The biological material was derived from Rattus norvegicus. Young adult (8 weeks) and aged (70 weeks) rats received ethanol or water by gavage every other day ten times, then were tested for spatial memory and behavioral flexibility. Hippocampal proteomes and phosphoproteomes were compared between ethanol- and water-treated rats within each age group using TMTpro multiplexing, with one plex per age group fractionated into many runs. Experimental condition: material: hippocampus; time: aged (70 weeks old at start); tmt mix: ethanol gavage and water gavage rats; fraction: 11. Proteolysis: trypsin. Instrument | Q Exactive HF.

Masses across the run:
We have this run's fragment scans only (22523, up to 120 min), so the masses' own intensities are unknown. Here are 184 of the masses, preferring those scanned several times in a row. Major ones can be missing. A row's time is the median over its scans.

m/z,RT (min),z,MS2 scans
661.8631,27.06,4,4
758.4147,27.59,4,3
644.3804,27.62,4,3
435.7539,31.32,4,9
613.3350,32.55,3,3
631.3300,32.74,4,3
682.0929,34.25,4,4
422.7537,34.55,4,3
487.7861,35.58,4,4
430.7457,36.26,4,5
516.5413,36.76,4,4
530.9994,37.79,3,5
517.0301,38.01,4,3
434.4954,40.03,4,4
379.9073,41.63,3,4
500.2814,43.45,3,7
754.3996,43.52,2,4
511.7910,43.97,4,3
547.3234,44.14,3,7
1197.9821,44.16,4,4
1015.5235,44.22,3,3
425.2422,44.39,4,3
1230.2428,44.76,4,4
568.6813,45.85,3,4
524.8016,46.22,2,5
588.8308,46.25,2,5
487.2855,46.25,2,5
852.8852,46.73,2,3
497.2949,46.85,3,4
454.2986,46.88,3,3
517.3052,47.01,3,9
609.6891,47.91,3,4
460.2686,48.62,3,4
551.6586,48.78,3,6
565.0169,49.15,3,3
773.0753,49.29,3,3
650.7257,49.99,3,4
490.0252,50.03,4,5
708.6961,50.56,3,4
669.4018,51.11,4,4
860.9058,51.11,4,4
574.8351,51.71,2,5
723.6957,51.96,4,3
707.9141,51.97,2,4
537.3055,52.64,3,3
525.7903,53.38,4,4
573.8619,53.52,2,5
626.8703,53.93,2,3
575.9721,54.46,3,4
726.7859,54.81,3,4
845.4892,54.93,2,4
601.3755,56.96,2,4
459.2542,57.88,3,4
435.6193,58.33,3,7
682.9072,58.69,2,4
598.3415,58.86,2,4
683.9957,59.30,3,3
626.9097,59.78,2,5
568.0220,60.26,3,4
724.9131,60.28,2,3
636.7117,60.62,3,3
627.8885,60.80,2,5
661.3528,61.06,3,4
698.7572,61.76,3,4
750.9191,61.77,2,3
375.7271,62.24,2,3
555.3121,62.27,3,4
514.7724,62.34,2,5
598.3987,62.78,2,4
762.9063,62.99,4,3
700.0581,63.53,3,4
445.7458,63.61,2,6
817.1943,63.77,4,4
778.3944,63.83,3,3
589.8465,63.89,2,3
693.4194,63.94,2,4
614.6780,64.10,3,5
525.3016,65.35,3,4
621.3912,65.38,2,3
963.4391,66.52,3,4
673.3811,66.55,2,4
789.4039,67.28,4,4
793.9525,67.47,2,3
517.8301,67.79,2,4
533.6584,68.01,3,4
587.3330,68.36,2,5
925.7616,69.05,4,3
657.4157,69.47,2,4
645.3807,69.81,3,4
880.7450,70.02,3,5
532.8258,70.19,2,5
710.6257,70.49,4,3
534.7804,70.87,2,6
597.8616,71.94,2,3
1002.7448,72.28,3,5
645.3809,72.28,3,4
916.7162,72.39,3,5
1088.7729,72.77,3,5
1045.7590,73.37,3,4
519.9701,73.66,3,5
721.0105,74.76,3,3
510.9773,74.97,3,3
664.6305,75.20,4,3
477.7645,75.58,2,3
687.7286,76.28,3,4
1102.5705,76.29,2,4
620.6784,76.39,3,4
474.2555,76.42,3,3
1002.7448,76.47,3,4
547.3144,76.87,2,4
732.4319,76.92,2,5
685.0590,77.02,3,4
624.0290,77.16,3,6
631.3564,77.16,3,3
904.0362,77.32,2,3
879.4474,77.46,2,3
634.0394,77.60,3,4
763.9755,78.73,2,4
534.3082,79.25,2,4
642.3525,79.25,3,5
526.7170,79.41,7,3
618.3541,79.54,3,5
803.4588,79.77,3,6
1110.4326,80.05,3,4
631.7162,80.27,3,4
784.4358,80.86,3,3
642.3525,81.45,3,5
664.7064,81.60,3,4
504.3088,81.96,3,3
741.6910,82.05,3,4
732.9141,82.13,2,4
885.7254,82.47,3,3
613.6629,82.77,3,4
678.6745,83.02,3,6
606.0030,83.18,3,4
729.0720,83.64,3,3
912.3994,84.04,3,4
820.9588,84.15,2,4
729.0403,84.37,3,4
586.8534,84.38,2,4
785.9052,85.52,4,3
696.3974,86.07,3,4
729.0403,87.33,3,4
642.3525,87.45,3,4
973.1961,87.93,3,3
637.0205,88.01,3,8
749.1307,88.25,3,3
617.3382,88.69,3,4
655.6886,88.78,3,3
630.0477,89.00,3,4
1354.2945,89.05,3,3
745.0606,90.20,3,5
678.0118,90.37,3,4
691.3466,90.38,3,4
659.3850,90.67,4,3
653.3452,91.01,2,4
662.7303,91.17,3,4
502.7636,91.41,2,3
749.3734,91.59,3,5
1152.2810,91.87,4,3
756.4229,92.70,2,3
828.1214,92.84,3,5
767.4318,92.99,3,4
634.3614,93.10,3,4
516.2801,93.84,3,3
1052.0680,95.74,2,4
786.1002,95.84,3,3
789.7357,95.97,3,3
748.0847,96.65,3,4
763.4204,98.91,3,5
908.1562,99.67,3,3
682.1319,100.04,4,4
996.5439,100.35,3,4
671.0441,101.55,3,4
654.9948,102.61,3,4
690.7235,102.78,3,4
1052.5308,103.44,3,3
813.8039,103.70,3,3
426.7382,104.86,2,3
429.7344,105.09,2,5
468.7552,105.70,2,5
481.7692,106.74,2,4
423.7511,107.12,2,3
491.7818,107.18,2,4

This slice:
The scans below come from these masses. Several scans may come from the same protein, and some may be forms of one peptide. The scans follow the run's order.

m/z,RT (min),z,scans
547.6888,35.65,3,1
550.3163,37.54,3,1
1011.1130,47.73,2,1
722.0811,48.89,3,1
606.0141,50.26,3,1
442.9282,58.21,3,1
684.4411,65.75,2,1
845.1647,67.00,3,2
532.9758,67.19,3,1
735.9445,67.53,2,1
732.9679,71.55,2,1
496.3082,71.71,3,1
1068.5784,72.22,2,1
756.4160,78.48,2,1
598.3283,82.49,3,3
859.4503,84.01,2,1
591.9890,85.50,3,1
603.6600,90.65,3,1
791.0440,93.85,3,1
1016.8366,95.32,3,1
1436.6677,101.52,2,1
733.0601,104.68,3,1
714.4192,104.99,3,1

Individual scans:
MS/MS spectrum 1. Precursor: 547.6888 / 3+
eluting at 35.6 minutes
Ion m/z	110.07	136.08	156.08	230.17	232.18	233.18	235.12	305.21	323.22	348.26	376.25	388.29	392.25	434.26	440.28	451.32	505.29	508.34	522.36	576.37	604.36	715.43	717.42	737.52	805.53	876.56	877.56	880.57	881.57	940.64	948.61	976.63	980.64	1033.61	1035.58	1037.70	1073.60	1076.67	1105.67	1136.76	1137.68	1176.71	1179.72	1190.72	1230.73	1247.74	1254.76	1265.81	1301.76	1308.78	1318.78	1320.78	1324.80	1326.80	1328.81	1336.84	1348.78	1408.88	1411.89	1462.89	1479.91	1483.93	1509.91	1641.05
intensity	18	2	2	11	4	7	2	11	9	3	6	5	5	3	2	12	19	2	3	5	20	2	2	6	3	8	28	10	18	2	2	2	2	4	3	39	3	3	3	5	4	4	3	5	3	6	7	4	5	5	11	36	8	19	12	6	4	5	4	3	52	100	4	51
Peak annotations: 451.32 (y1+); 940.64 (y3+); 1037.70 (y4+); 1136.76 (y5+); 1265.81 (y6+); 376.25 (b1+); 505.29 (b2+); 604.36 (b3+); 348.26 (a1+); 576.37 (a3+); 1641.05 (parent+); 305.21 (intact tag)
Sequences that fit:
* [+304.2071]-AEVPGK[+304.2071]K[+304.2071] (confidence 99%)

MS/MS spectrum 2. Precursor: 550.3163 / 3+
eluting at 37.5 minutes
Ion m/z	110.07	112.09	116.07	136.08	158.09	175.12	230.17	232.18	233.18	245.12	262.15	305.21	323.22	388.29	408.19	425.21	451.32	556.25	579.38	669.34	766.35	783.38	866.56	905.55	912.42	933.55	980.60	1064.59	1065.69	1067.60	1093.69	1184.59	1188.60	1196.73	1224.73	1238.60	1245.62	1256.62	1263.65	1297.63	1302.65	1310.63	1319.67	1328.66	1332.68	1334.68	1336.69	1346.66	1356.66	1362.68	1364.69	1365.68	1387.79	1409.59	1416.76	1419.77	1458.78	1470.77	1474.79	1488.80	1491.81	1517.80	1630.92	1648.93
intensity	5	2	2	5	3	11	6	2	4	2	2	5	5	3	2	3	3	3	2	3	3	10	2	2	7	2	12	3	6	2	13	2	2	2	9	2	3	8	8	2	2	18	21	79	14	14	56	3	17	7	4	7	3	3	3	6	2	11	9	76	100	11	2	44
Peak annotations: 175.12 (y1+); 262.15 (y2+); 425.21 (y3+); 556.25 (y4+); 669.34 (y5+); 783.38 (y6+); 912.42 (y7+); 866.56 (b2+); 980.60 (b3+); 1093.69 (b4+); 1224.73 (b5+); 1387.79 (b6+); 158.09 (y1-NH3+); 245.12 (y2-NH3+); 408.19 (y3-NH3+); 766.35 (y6-NH3+); 1065.69 (a4+); 1196.73 (a5+); 1648.93 (parent+); 112.09 (imm. R-NH3); 136.08 (imm. Y); 305.21 (intact tag)
Sequences that fit:
* [+304.2071]-K[+304.2071]ENLMYSR (confidence 90%)

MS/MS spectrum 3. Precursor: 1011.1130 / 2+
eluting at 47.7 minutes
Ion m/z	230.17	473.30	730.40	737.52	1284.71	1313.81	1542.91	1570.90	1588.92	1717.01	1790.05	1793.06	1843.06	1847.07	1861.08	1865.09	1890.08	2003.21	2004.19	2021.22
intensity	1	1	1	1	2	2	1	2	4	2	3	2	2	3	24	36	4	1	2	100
Peak annotations: 1284.71 (y8+); 737.52 (b1+); 1313.81 (b6+); 1570.90 (b8+); 1542.91 (a8+); 2021.22 (parent+)
Sequences that fit:
* [+304.2071]-K[+304.2071]LNVVEQEK[+304.2071] and a sodium ion in place of a proton (+21.982 Da), position not fixed by the fragments (confidence 40%)

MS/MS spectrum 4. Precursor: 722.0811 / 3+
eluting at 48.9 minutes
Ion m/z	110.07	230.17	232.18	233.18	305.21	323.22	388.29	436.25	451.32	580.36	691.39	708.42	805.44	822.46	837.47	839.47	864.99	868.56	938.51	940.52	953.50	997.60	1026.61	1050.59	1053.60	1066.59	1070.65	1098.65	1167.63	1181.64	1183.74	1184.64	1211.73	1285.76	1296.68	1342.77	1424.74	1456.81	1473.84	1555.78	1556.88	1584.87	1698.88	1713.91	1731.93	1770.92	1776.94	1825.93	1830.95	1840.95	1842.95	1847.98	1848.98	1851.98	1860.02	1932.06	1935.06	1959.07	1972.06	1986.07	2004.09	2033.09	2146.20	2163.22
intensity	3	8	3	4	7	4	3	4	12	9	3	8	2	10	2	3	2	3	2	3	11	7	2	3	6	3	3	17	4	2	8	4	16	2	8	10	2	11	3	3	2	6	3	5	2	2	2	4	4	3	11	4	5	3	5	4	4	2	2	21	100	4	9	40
Peak annotations: 451.32 (y1+); 580.36 (y2+); 708.42 (y3+); 822.46 (y4+); 953.50 (y5+); 1066.59 (y6+); 1167.63 (y7+); 1296.68 (y8+); 864.99 (y9++); 436.25 (b1+); 868.56 (b2+); 997.60 (b3+); 1098.65 (b4+); 1211.73 (b5+); 1342.77 (b6+); 1456.81 (b7+); 1584.87 (b8+); 1713.91 (b9+); 691.39 (y3-NH3+); 805.44 (y4-NH3+); 1070.65 (a4+); 1183.74 (a5+); 1556.88 (a8+); 305.21 (intact tag)
Sequences that fit:
* [+304.2071]-MK[+304.2071]ETIMNQEK[+304.2071] (confidence 99%)

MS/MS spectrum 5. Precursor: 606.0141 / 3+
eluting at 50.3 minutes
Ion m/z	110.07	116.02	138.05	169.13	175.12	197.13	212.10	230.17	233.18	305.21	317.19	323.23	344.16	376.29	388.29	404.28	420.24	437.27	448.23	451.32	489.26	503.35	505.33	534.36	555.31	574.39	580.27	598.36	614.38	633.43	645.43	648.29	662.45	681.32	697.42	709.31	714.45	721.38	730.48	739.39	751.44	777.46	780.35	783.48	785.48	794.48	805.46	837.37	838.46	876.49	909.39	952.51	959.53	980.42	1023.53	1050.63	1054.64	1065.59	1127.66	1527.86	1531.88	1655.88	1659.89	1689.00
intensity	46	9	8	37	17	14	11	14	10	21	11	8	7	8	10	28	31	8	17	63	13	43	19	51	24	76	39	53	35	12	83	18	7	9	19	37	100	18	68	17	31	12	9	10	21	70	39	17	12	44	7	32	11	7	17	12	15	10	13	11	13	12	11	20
Peak annotations: 451.32 (y1+); 614.38 (y2+); 751.44 (y3+); 555.31 (b2+); 739.39 (b4+); 838.46 (b5+); 952.51 (b6+); 1065.59 (b7+); 721.38 (b4-H2O+); 110.07 (imm. H); 305.21 (intact tag)
Sequences that fit:
* [+304.2071]-SYPSVNIHYK[+304.2071] (confidence 99%)
Likely interfering peptide: [+304.2071]-VVAAC[+57.0215]AM[+15.9949]PVM[+15.9949]K[+304.2071]/3 at m/z 606.34, with 503.35 (b2+); 574.39 (b3+); 598.36 (y2+); 645.43 (b4+); 697.42 (y3+); 794.48 (y4+); 805.46 (b5+); 876.49 (b6+); 1023.53 (b7+)

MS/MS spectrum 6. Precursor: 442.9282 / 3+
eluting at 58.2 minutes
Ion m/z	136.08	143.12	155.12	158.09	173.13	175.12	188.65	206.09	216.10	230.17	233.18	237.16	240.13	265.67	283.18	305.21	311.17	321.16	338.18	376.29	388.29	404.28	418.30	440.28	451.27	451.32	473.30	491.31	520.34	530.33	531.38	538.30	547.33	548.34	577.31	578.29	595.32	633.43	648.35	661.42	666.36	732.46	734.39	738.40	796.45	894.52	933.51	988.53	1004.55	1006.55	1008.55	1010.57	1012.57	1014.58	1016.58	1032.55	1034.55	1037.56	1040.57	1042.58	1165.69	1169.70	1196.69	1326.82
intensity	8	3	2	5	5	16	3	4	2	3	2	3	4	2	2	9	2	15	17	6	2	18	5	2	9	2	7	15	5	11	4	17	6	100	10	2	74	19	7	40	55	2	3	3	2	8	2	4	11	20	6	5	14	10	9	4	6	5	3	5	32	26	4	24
Peak annotations: 175.12 (y1+); 338.18 (y2+); 451.27 (y3+); 538.30 (y4+); 595.32 (y5+); 666.36 (y6+); 404.28 (b1+); 491.31 (b2+); 548.34 (b3+); 661.42 (b4+); 732.46 (b5+); 158.09 (y1-NH3+); 321.16 (y2-NH3+); 577.31 (y5-H2O+); 578.29 (y5-NH3+); 648.35 (y6-H2O+); 473.30 (b2-H2O+); 530.33 (b3-H2O+); 376.29 (a1+); 520.34 (a3+); 633.43 (a4+); 216.10 (int AGS); 136.08 (imm. Y); 305.21 (intact tag)
Sequences that fit:
* [+304.2071]-VSGLAGSIYR (confidence 99%)

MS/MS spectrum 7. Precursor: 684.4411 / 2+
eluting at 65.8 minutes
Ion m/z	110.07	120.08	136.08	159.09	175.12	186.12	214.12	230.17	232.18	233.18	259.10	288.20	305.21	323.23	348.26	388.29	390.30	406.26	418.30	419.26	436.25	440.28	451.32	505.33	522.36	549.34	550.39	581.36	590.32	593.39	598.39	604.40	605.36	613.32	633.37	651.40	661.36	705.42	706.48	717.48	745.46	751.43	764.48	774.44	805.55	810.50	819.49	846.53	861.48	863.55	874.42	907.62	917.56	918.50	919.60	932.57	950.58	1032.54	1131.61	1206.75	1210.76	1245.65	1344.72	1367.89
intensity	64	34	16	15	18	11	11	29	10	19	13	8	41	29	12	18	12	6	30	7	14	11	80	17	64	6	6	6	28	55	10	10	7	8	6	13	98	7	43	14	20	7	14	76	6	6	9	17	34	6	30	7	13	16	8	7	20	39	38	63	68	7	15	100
Peak annotations: 451.32 (y1+); 522.36 (y2+); 651.40 (y3+); 764.48 (y4+); 863.55 (y5+); 950.58 (y6+); 418.30 (b1+); 505.33 (b2+); 604.40 (b3+); 717.48 (b4+); 846.53 (b5+); 917.56 (b6+); 932.57 (y6-H2O+); 390.30 (a1+); 305.21 (intact tag)
Sequences that fit:
* [+304.2071]-ISVLEAK[+304.2071] (confidence 99%)

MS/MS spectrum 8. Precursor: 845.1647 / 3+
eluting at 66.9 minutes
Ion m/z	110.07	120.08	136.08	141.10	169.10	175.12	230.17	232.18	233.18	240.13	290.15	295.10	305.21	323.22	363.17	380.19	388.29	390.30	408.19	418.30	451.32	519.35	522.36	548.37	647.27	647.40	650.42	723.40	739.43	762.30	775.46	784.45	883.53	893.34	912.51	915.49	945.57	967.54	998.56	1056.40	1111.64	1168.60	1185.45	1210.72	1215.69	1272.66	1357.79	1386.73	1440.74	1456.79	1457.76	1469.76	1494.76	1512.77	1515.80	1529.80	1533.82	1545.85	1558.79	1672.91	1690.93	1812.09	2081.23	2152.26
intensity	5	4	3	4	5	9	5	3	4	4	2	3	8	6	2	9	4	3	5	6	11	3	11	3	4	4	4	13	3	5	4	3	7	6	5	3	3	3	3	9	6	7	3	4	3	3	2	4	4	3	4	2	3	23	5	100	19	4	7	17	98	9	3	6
Peak annotations: -
Sequences that fit: unassigned

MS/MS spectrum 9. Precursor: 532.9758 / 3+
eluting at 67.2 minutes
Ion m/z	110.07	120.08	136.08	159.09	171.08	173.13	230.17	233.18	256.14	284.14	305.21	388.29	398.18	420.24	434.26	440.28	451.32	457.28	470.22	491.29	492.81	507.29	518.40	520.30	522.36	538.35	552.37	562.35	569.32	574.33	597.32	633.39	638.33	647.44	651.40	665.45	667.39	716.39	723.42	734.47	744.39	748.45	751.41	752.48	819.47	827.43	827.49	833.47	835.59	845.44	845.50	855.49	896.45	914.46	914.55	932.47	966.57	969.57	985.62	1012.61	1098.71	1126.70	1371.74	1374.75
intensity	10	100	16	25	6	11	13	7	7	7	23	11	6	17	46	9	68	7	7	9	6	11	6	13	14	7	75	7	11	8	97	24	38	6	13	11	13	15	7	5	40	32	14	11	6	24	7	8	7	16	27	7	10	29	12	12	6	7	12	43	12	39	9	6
Peak annotations: 451.32 (y1+); 552.37 (y2+); 665.45 (y3+); 752.48 (y4+); 434.26 (b1+); 597.32 (b2+); 744.39 (b3+); 845.44 (b4+); 932.47 (b5+); 647.44 (y3-H2O+); 734.47 (y4-H2O+); 827.43 (b4-H2O+); 914.46 (b5-H2O+); 569.32 (a2+); 716.39 (a3+); 120.08 (imm. F); 136.08 (imm. Y); 305.21 (intact tag)
Sequences that fit:
* [+304.2071]-EYFTSLTK[+304.2071] (confidence 99%)

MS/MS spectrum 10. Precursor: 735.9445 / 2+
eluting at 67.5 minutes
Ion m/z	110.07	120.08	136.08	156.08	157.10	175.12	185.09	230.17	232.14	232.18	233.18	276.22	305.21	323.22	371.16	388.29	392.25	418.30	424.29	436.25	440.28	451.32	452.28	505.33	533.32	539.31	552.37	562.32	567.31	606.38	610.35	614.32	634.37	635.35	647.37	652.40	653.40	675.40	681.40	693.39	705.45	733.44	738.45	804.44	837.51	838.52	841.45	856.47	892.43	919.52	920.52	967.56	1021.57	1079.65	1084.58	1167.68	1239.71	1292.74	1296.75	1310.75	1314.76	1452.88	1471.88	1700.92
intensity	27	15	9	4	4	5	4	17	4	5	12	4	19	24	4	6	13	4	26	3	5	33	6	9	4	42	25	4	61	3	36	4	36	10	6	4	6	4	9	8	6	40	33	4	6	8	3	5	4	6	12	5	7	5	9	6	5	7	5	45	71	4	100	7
Peak annotations: 451.32 (y1+); 552.37 (y2+); 738.45 (y3+); 837.51 (y4+); 1079.65 (y6+); 392.25 (b1+); 505.33 (b2+); 634.37 (b3+); 733.44 (b4+); 919.52 (b5+); 606.38 (a3+); 705.45 (a4+); 305.21 (intact tag)
Sequences that fit:
* [+304.2071]-SLEVWTK[+304.2071] (confidence 99%)

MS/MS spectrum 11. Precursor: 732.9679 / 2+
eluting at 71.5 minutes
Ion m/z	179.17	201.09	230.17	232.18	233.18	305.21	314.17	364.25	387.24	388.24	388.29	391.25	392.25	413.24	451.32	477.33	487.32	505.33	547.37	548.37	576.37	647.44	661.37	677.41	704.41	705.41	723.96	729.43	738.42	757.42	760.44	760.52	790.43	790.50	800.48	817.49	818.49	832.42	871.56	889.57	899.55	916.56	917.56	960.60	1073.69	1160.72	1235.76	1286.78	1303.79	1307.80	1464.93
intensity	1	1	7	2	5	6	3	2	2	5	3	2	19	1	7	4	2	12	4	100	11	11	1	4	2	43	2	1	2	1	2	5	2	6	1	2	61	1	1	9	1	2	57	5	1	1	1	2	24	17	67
Peak annotations: 451.32 (y1+); 548.37 (y2+); 647.44 (y3+); 760.52 (y4+); 889.57 (y5+); 960.60 (y6+); 1073.69 (y7+); 392.25 (b1+); 505.33 (b2+); 576.37 (b3+); 705.41 (b4+); 818.49 (b5+); 917.56 (b6+); 871.56 (y5-H2O+); 487.32 (b2-H2O+); 800.48 (b5-H2O+); 899.55 (b6-H2O+); 364.25 (a1+); 477.33 (a2+); 677.41 (a4+); 790.50 (a5+); 723.96 (parent-H2O++); 1464.93 (parent+); 201.09 (int AE); 314.17 (int IAE); 413.24 (int AELV); 305.21 (intact tag)
Sequences that fit:
* [+304.2071]-SIAELVPK[+304.2071] (confidence 99%)

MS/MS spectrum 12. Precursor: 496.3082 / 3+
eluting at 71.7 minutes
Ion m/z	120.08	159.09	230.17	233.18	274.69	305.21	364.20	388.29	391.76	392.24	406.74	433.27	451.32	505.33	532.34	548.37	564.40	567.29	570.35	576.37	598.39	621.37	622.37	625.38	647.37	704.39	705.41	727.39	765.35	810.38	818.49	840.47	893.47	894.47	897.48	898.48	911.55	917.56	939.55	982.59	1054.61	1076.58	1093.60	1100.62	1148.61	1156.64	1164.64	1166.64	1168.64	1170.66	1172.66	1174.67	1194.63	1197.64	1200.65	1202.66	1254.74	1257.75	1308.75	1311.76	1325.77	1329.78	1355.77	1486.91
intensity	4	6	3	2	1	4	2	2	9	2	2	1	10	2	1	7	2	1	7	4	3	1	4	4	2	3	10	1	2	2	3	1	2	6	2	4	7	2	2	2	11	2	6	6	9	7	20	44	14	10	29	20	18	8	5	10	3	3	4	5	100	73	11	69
Peak annotations: 451.32 (y1+); 548.37 (y2+); 274.69 (y2++); 911.55 (y5+); 982.59 (y6+); 392.24 (b1+); 505.33 (b2+); 576.37 (b3+); 727.39 (b4+); 840.47 (b5+); 939.55 (b6+); 1486.91 (parent+); 305.21 (intact tag)
Sequences that fit:
* [+304.2071]-SIAELVPK[+304.2071] with a sodium ion in place of a proton (+21.982 Da); the site is not settled (confidence 40%)

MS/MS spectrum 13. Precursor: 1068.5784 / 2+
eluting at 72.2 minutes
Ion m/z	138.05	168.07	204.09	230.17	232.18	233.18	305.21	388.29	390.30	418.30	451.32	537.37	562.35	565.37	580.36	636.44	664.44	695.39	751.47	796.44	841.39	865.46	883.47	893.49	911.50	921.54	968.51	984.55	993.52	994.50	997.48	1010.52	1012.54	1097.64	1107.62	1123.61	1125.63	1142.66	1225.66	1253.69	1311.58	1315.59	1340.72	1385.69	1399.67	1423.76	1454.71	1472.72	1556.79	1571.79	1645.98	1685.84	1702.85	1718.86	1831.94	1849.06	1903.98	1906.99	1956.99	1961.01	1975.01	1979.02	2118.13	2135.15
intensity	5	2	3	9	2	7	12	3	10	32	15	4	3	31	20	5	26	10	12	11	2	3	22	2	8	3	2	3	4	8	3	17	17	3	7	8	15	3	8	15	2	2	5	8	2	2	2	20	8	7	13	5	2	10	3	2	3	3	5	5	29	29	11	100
Peak annotations: 451.32 (y1+); 580.36 (y2+); 695.39 (y3+); 796.44 (y4+); 883.47 (y5+); 1225.66 (y8+); 1385.69 (y9+); 1472.72 (y10+); 1571.79 (y11+); 1718.86 (y12+); 418.30 (b1+); 565.37 (b2+); 664.44 (b3+); 751.47 (b4+); 911.50 (b5+); 1012.54 (b6+); 1125.63 (b7+); 1253.69 (b8+); 1340.72 (b9+); 1556.79 (b11+); 1685.84 (b12+); 562.35 (y2-H2O+); 865.46 (y5-H2O+); 993.52 (y6-H2O+); 994.50 (y6-NH3+); 1454.71 (y10-H2O+); 893.49 (b5-H2O+); 1107.62 (b7-H2O+); 1423.76 (b10-H2O+); 390.30 (a1+); 537.37 (a2+); 636.44 (a3+); 984.55 (a6+); 1097.64 (a7+); 305.21 (intact tag)
Sequences that fit:
* [+304.2071]-LFVSC[+57.0215]TIQSTDEK[+304.2071] (confidence 99%)

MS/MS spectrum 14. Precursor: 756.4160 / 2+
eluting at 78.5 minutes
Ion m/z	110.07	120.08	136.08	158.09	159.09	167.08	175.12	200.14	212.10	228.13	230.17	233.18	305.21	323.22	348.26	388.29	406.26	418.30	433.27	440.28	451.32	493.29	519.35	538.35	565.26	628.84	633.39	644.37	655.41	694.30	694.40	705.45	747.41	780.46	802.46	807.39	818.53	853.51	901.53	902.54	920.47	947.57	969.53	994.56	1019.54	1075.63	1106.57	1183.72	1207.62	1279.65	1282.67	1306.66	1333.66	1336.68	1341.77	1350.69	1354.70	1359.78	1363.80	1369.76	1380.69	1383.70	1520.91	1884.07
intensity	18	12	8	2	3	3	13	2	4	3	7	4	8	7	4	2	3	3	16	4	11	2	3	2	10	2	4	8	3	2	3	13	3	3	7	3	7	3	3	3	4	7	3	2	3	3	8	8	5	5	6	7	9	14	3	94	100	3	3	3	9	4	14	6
Peak annotations: 175.12 (y1+); 565.26 (y4+); 694.30 (y5+); 807.39 (y6+); 920.47 (y7+); 1019.54 (y8+); 1106.57 (y9+); 406.26 (b1+); 493.29 (b2+); 705.45 (b4+); 818.53 (b5+); 947.57 (b6+); 1075.63 (b7+); 158.09 (y1-NH3+); 747.41 (parent-H2O++); 305.21 (intact tag)
Sequences that fit:
* [+304.2071]-TSVLLEQMMR (confidence 99%)

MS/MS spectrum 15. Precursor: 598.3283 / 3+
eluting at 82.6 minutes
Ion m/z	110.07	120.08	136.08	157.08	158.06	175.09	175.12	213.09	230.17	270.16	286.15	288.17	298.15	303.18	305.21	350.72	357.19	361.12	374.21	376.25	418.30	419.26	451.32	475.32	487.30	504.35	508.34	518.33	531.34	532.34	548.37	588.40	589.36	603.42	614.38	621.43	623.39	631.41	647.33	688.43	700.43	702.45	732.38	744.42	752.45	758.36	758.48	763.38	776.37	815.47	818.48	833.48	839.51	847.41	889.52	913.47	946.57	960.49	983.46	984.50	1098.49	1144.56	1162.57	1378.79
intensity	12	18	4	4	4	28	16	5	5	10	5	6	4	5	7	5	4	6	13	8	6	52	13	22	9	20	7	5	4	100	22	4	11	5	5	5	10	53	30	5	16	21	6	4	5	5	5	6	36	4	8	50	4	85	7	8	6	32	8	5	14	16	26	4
Peak annotations: 175.12 (y1+); 303.18 (y2+); 374.21 (y3+); 487.30 (y4+); 647.33 (y5+); 776.37 (y6+); 847.41 (y7+); 960.49 (y8+); 1162.57 (y9+); 419.26 (b1+); 532.34 (b2+); 631.41 (b3+); 833.48 (b4+); 946.57 (b5+); 286.15 (y2-NH3+); 357.19 (y3-NH3+); 758.36 (y6-H2O+); 1144.56 (y9-H2O+); 614.38 (b3-NH3+); 815.47 (b4-H2O+); 504.35 (a2+); 603.42 (a3+); 361.12 (int AEC[+57.0215]); 305.21 (intact tag)
Sequences that fit:
* [+304.2071]-NIVW[+15.9949]IAEC[+57.0215]IAQR (confidence 90%)

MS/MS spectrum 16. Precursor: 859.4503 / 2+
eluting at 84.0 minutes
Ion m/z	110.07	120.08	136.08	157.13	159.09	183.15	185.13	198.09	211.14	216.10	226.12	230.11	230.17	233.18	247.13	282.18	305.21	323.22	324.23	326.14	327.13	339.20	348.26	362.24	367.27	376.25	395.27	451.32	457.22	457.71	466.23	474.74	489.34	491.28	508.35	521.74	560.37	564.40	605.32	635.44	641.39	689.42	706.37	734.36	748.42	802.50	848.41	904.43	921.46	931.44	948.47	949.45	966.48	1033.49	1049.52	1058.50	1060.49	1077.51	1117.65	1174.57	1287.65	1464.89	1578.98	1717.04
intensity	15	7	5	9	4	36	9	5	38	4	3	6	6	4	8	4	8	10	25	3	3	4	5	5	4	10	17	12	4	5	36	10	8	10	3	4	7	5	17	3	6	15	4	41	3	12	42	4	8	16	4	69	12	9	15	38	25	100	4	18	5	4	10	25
Peak annotations: 247.13 (y2+); 641.39 (y6+); 362.24 (b1+); 491.28 (b2+); 605.32 (b3+); 734.36 (b4+); 848.41 (b5+); 949.45 (b6+); 1077.51 (b7+); 1174.57 (b8+); 1287.65 (b9+); 931.44 (b6-H2O+); 1060.49 (b7-NH3+); 706.37 (a4+); 921.46 (a6+); 1049.52 (a7+); 157.13 (int LA-CO); 183.15 (int PL-CO); 185.13 (int LA); 198.09 (int NT-H2O); 211.14 (int PL); 216.10 (int NT); 226.12 (int QP); 230.11 (int TQ); 324.23 (int PLL); 339.20 (int QPL); 395.27 (int PLLA); 508.35 (int PLLAL); 305.21 (intact tag)
Sequences that fit:
* [+304.2071]-GENENTQPLLALD (confidence 99%)

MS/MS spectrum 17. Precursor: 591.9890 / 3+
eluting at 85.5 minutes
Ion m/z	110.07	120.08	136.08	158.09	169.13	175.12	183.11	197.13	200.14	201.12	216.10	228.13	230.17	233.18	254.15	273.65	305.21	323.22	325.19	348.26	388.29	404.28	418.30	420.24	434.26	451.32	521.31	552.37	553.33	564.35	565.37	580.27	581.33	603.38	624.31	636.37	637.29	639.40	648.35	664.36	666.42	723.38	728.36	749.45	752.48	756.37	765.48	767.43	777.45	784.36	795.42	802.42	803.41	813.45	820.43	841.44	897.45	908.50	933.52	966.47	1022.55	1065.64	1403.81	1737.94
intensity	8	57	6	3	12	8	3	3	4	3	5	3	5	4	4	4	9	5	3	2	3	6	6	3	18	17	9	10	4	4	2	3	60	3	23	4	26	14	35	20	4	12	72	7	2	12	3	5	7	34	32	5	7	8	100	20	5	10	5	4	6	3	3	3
Peak annotations: 175.12 (y1+); 624.31 (y6+); 723.38 (y7+); 820.43 (y8+); 933.52 (y9+); 434.26 (b1+); 581.33 (b2+); 728.36 (b3+); 841.44 (b4+); 158.09 (y1-NH3+); 802.42 (y8-H2O+); 803.41 (y8-NH3+); 664.36 (b3-CH4SO+); 777.45 (b4-CH4SO+); 553.33 (a2+); 813.45 (a4+); 169.13 (int PV-CO); 197.13 (int PV); 216.10 (int GAS); 228.13 (int VGA); 254.15 (int PVG); 325.19 (int PVGA); 120.08 (imm. F); 305.21 (intact tag)
Sequences that fit:
* [+304.2071]-EFM[+15.9949]ILPVGASSFR (confidence 99%)

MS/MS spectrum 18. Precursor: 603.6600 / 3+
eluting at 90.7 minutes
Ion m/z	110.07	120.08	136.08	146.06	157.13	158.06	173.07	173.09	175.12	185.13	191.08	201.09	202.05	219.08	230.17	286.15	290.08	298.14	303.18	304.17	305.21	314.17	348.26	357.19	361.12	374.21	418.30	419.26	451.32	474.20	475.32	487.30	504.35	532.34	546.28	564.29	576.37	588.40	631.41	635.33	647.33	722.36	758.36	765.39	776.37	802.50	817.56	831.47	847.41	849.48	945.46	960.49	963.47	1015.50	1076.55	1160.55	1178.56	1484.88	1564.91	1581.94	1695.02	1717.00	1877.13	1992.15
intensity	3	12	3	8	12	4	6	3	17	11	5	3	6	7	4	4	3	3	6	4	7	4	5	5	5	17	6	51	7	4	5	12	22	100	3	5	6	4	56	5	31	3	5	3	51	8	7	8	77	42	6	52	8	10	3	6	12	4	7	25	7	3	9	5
Against scan 15, the neutral mass is about 16.00 Da heavier. The peaks in common include that scan's y1+, y2+, y3+, y4+, y5+, y6+, y7+ and y8+. Moved by the same mass: that scan's b4+ to 849.48, y9+ to 1178.56.
Peak annotations: 175.12 (y1+); 303.18 (y2+); 374.21 (y3+); 487.30 (y4+); 647.33 (y5+); 776.37 (y6+); 847.41 (y7+); 960.49 (y8+); 1178.56 (y9+); 419.26 (b1+); 532.34 (b2+); 631.41 (b3+); 849.48 (b4+); 286.15 (y2-NH3+); 357.19 (y3-NH3+); 758.36 (y6-H2O+); 1160.55 (y9-H2O+); 831.47 (b4-H2O+); 504.35 (a2+); 157.13 (int IA-CO); 173.09 (int AE-CO); 185.13 (int IA); 201.09 (int AE); 290.08 (int EC[+57.0215]); 314.17 (int IAE); 361.12 (int AEC[+57.0215]); 474.20 (int IAEC[+57.0215]); 305.21 (intact tag)
Sequences that fit:
* [+304.2071]-NIVW[+31.9898]IAEC[+57.0215]IAQR (confidence 90%)

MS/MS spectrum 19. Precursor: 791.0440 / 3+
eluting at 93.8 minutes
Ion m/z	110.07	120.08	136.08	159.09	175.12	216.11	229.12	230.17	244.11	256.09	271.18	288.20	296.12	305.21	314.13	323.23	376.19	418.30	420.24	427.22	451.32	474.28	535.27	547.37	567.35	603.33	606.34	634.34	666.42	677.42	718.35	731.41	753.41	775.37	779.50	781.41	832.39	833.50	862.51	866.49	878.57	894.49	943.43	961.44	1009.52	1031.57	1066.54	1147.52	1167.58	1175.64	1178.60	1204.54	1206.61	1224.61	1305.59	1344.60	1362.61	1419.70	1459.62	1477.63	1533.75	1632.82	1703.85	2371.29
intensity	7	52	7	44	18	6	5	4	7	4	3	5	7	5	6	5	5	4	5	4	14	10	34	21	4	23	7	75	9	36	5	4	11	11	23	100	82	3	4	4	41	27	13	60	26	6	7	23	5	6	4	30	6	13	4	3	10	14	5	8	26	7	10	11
Peak annotations: 175.12 (y1+); 288.20 (y2+); 474.28 (y3+); 603.33 (y4+); 718.35 (y5+); 775.37 (y6+); 832.39 (y7+); 961.44 (y8+); 1147.52 (y9+); 1204.54 (y10+); 1305.59 (y11+); 1362.61 (y12+); 1477.63 (y13+); 420.24 (b1+); 535.27 (b2+); 634.34 (b3+); 781.41 (b4+); 894.49 (b5+); 1009.52 (b6+); 1066.54 (b7+); 1167.58 (b8+); 1224.61 (b9+); 271.18 (y2-NH3+); 943.43 (y8-H2O+); 1344.60 (y12-H2O+); 1459.62 (y13-H2O+); 1206.61 (b9-H2O+); 606.34 (a3+); 753.41 (a4+); 866.49 (a5+); 216.11 (int GW-CO); 229.12 (int LD); 244.11 (int GW); 376.19 (int FLD); 120.08 (imm. F); 159.09 (imm. W); 305.21 (intact tag)
Sequences that fit:
* [+304.2071]-DDVFLDGTGWEGGDEWIR (confidence 99%)
Likely interfering peptide: [+304.2071]-YVVLVPSELYAGVPEK[+304.2071]/3 at m/z 791.13, with 451.32 (y1+); 567.35 (b2+); 666.42 (b3+); 677.42 (y3+); 779.50 (b4+); 878.57 (b5+)

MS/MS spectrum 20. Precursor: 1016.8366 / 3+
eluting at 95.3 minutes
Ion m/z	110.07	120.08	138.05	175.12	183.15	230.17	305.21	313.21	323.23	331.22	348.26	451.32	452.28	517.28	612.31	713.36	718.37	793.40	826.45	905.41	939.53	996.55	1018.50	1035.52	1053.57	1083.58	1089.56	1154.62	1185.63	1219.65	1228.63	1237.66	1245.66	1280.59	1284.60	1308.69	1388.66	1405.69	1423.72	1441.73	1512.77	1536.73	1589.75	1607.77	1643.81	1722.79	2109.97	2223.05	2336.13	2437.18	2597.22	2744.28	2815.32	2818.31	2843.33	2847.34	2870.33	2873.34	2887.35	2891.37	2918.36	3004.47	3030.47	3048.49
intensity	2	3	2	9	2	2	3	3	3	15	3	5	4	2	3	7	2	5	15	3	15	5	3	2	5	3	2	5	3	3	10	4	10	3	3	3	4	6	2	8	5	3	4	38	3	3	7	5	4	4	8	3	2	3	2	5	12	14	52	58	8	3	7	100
Peak annotations: 175.12 (y1+); 331.22 (y2+); 517.28 (y4+); 793.40 (y6+); 1035.52 (y8+); 1245.66 (y10+); 1405.69 (y11+); 1536.73 (y12+); 1607.77 (y13+); 1722.79 (y14+); 2109.97 (y19+); 2223.05 (y20+); 2336.13 (y21+); 2437.18 (y22+); 2597.22 (y23+); 452.28 (b1+); 612.31 (b2+); 713.36 (b3+); 826.45 (b4+); 939.53 (b5+); 996.55 (b6+); 1053.57 (b7+); 1154.62 (b8+); 1441.73 (b11+); 1512.77 (b12+); 1643.81 (b13+); 313.21 (y2-H2O+); 905.41 (y7-NH3+); 1018.50 (y8-NH3+); 1228.63 (y10-NH3+); 1388.66 (y11-NH3+); 1589.75 (y13-H2O+); 1237.66 (b9-H2O+); 1308.69 (b10-H2O+); 1423.72 (b11-H2O+); 3048.49 (parent+); 120.08 (imm. F); 305.21 (intact tag)
Sequences that fit:
* [+304.2071]-FC[+57.0215]TLLGGTTADAMC[+57.0215]PILEFEADRR (confidence 99%)

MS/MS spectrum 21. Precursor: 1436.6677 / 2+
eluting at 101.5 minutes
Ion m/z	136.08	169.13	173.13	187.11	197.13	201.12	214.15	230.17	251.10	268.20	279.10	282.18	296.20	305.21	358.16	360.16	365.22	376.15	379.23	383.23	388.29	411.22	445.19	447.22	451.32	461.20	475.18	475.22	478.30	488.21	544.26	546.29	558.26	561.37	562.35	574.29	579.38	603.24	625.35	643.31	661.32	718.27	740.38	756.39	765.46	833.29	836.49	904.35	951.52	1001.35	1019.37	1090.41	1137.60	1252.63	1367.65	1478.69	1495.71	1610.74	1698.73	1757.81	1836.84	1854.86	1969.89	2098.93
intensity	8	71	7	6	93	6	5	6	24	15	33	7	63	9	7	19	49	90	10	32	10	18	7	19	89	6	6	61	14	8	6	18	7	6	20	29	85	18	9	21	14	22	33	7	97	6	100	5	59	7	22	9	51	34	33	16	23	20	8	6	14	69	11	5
Peak annotations: 451.32 (y1+); 579.38 (y2+); 765.46 (y3+); 836.49 (y4+); 951.52 (y5+); 1137.60 (y6+); 1252.63 (y7+); 1367.65 (y8+); 1495.71 (y9+); 1610.74 (y10+); 1757.81 (y11+); 1854.86 (y12+); 1969.89 (y13+); 2098.93 (y14+); 279.10 (b2+); 376.15 (b3+); 475.22 (b4+); 574.29 (b5+); 661.32 (b6+); 561.37 (y2-H2O+); 562.35 (y2-NH3+); 1478.69 (y9-NH3+); 1836.84 (y12-H2O+); 643.31 (b6-H2O+); 756.39 (b7-H2O+); 251.10 (a2+); 447.22 (a4+); 546.29 (a5+); 169.13 (int PV-CO); 173.13 (int SI-CO); 187.11 (int VS); 197.13 (int PV); 201.12 (int SI); 296.20 (int PVV); 358.16 (int IED); 360.16 (int DPF); 383.23 (int PVVS); 445.19 (int SIED); 475.18 (int DPFD); 488.21 (int PFDQ); 603.24 (int PFDQD); 625.35 (int PVVSIE); 718.27 (int PFDQDD); 136.08 (imm. Y); 305.21 (intact tag)
Sequences that fit:
* DYPVVSIEDPFDQDDWDAWQK[+304.2071] (confidence 99%)

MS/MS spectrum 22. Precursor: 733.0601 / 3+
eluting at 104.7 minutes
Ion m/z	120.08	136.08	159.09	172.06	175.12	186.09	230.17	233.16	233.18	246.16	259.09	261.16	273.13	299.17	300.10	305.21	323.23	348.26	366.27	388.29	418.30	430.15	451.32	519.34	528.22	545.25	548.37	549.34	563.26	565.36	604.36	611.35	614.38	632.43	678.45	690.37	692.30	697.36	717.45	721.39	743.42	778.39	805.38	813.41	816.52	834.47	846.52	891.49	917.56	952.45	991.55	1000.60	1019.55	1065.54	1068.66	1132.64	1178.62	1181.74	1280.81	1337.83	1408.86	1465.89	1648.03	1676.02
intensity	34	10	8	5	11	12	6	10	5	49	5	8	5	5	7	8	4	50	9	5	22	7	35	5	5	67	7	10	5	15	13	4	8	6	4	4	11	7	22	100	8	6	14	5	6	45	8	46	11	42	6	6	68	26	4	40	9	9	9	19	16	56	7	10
Peak annotations: 175.12 (y1+); 246.16 (y2+); 563.26 (y4+); 692.30 (y5+); 805.38 (y6+); 952.45 (y7+); 1065.54 (y8+); 1178.62 (y9+); 418.30 (b1+); 549.34 (b2+); 721.39 (b4+); 834.47 (b5+); 891.49 (b6+); 1019.55 (b7+); 1132.64 (b8+); 545.25 (y4-H2O+); 273.13 (y4-H2O++); 991.55 (a7+); 186.09 (int GQ); 233.16 (int IF-CO); 261.16 (int IF); 299.17 (int LGQ); 120.08 (imm. F); 159.09 (imm. W); 305.21 (intact tag)
Sequences that fit:
* [+304.2071]-LMGDLGQLIFLEW[+15.9949]DAR (confidence 75%)

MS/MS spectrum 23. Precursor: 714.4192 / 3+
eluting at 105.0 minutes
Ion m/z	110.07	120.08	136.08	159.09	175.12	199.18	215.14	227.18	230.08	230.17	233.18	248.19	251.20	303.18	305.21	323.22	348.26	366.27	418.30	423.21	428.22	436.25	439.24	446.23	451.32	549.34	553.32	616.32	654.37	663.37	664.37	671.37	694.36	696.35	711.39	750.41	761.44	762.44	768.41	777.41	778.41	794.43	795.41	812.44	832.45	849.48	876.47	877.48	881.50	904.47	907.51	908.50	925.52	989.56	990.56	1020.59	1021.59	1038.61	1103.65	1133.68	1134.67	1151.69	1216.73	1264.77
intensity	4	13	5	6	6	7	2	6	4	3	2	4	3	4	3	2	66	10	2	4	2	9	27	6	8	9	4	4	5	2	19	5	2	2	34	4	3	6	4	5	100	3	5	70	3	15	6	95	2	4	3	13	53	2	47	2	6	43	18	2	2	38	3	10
Peak annotations: 175.12 (y1+); 303.18 (y2+); 553.32 (y4+); 654.37 (y5+); 711.39 (y6+); 812.44 (y7+); 925.52 (y8+); 1038.61 (y9+); 1151.69 (y10+); 1264.77 (y11+); 436.25 (b1+); 549.34 (b2+); 664.37 (b3+); 778.41 (b4+); 877.48 (b5+); 990.56 (b6+); 1103.65 (b7+); 1216.73 (b8+); 423.21 (y3-NH3+); 694.36 (y6-NH3+); 794.43 (y7-H2O+); 795.41 (y7-NH3+); 907.51 (y8-H2O+); 908.50 (y8-NH3+); 1020.59 (y9-H2O+); 1021.59 (y9-NH3+); 1133.68 (y10-H2O+); 1134.67 (y10-NH3+); 750.41 (a4+); 849.48 (a5+); 199.18 (int IL-CO); 215.14 (int IT); 227.18 (int IL); 230.08 (int DN); 110.07 (imm. H); 305.21 (intact tag)
Sequences that fit:
* [+304.2071]-MIDNVILLITGTLHQR (confidence 99%)

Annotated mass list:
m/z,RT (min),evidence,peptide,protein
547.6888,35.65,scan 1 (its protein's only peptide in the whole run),[+304.2071]-AEVPGK[+304.2071]K[+304.2071],Slc25a53 (rests on one peptide)
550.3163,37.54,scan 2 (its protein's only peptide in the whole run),[+304.2071]-K[+304.2071]ENLMYSR,Gprin1 (rests on one peptide)
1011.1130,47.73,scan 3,[+304.2071]-K[+304.2071]LNVVEQEK[+304.2071] + a sodium ion in place of a proton (+21.982 Da) (site open) (only a guess),"Eno1, if the peptide is right"
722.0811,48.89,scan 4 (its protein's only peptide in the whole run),[+304.2071]-MK[+304.2071]ETIMNQEK[+304.2071],Btf3 (rests on one peptide)
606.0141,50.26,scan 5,[+304.2071]-SYPSVNIHYK[+304.2071],Mapk8ip3
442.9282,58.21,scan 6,[+304.2071]-VSGLAGSIYR,Mapk8ip3
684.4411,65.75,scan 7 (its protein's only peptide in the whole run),[+304.2071]-ISVLEAK[+304.2071],Senp2 (rests on one peptide)
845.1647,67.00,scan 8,unknown,-
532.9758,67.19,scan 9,[+304.2071]-EYFTSLTK[+304.2071],Upf2
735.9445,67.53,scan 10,[+304.2071]-SLEVWTK[+304.2071],Upf2
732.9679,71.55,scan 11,[+304.2071]-SIAELVPK[+304.2071],Atp6v0d1
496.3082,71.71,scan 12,[+304.2071]-SIAELVPK[+304.2071] with a sodium ion in place of a proton (+21.982 Da); the site is not settled (only a guess),"Atp6v0d1, if the peptide is right"
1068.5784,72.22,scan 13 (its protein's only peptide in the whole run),[+304.2071]-LFVSC[+57.0215]TIQSTDEK[+304.2071],Them4 (rests on one peptide)
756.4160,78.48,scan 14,[+304.2071]-TSVLLEQMMR,Upf2
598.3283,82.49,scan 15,[+304.2071]-NIVW[+15.9949]IAEC[+57.0215]IAQR,Atp6v0d1
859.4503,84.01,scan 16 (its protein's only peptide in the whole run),[+304.2071]-GENENTQPLLALD,Clvs1 (rests on one peptide)
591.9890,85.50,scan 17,[+304.2071]-EFM[+15.9949]ILPVGASSFR,Eno1
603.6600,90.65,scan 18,[+304.2071]-NIVW[+31.9898]IAEC[+57.0215]IAQR,Atp6v0d1
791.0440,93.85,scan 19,[+304.2071]-DDVFLDGTGWEGGDEWIR,Avl9
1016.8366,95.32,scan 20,[+304.2071]-FC[+57.0215]TLLGGTTADAMC[+57.0215]PILEFEADRR,Atp6v0d1
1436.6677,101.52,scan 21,DYPVVSIEDPFDQDDWDAWQK[+304.2071],Eno1
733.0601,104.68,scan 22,[+304.2071]-LMGDLGQLIFLEW[+15.9949]DAR (uncertain),"Ndufa9, if the peptide is right"
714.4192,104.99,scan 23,[+304.2071]-MIDNVILLITGTLHQR,Atp6v0d1

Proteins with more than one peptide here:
- Scans 5 and 6: 2 peptides of C-Jun-amino-terminal kinase-interacting protein 3 (Mapk8ip3, E9PSK7). These scans cover residues 29-38 and 578-587 of its 1322 residues.
- Scans 9, 10 and 14: 3 peptides of UPF2, regulator of nonsense mediated mRNA decay (Upf2, A0ABK0L3P4). These scans cover residues 365-372, 730-739 and 964-970 of its 1277 residues.
- Scans 11, 15, 18, 20 and 23: 4 peptides of ATPase H+ transporting V0 subunit D1 (Atp6v0d1, F7FFW7). These scans cover residues 167-190, 258-281 and 390-401 of its 413 residues. Scan 12 may belong here too.
- Scans 17 and 21: 2 peptides of Alpha-enolase (Eno1, P04764). These scans cover residues 167-179 and 286-306 of its 434 residues. Scan 3 may belong here too.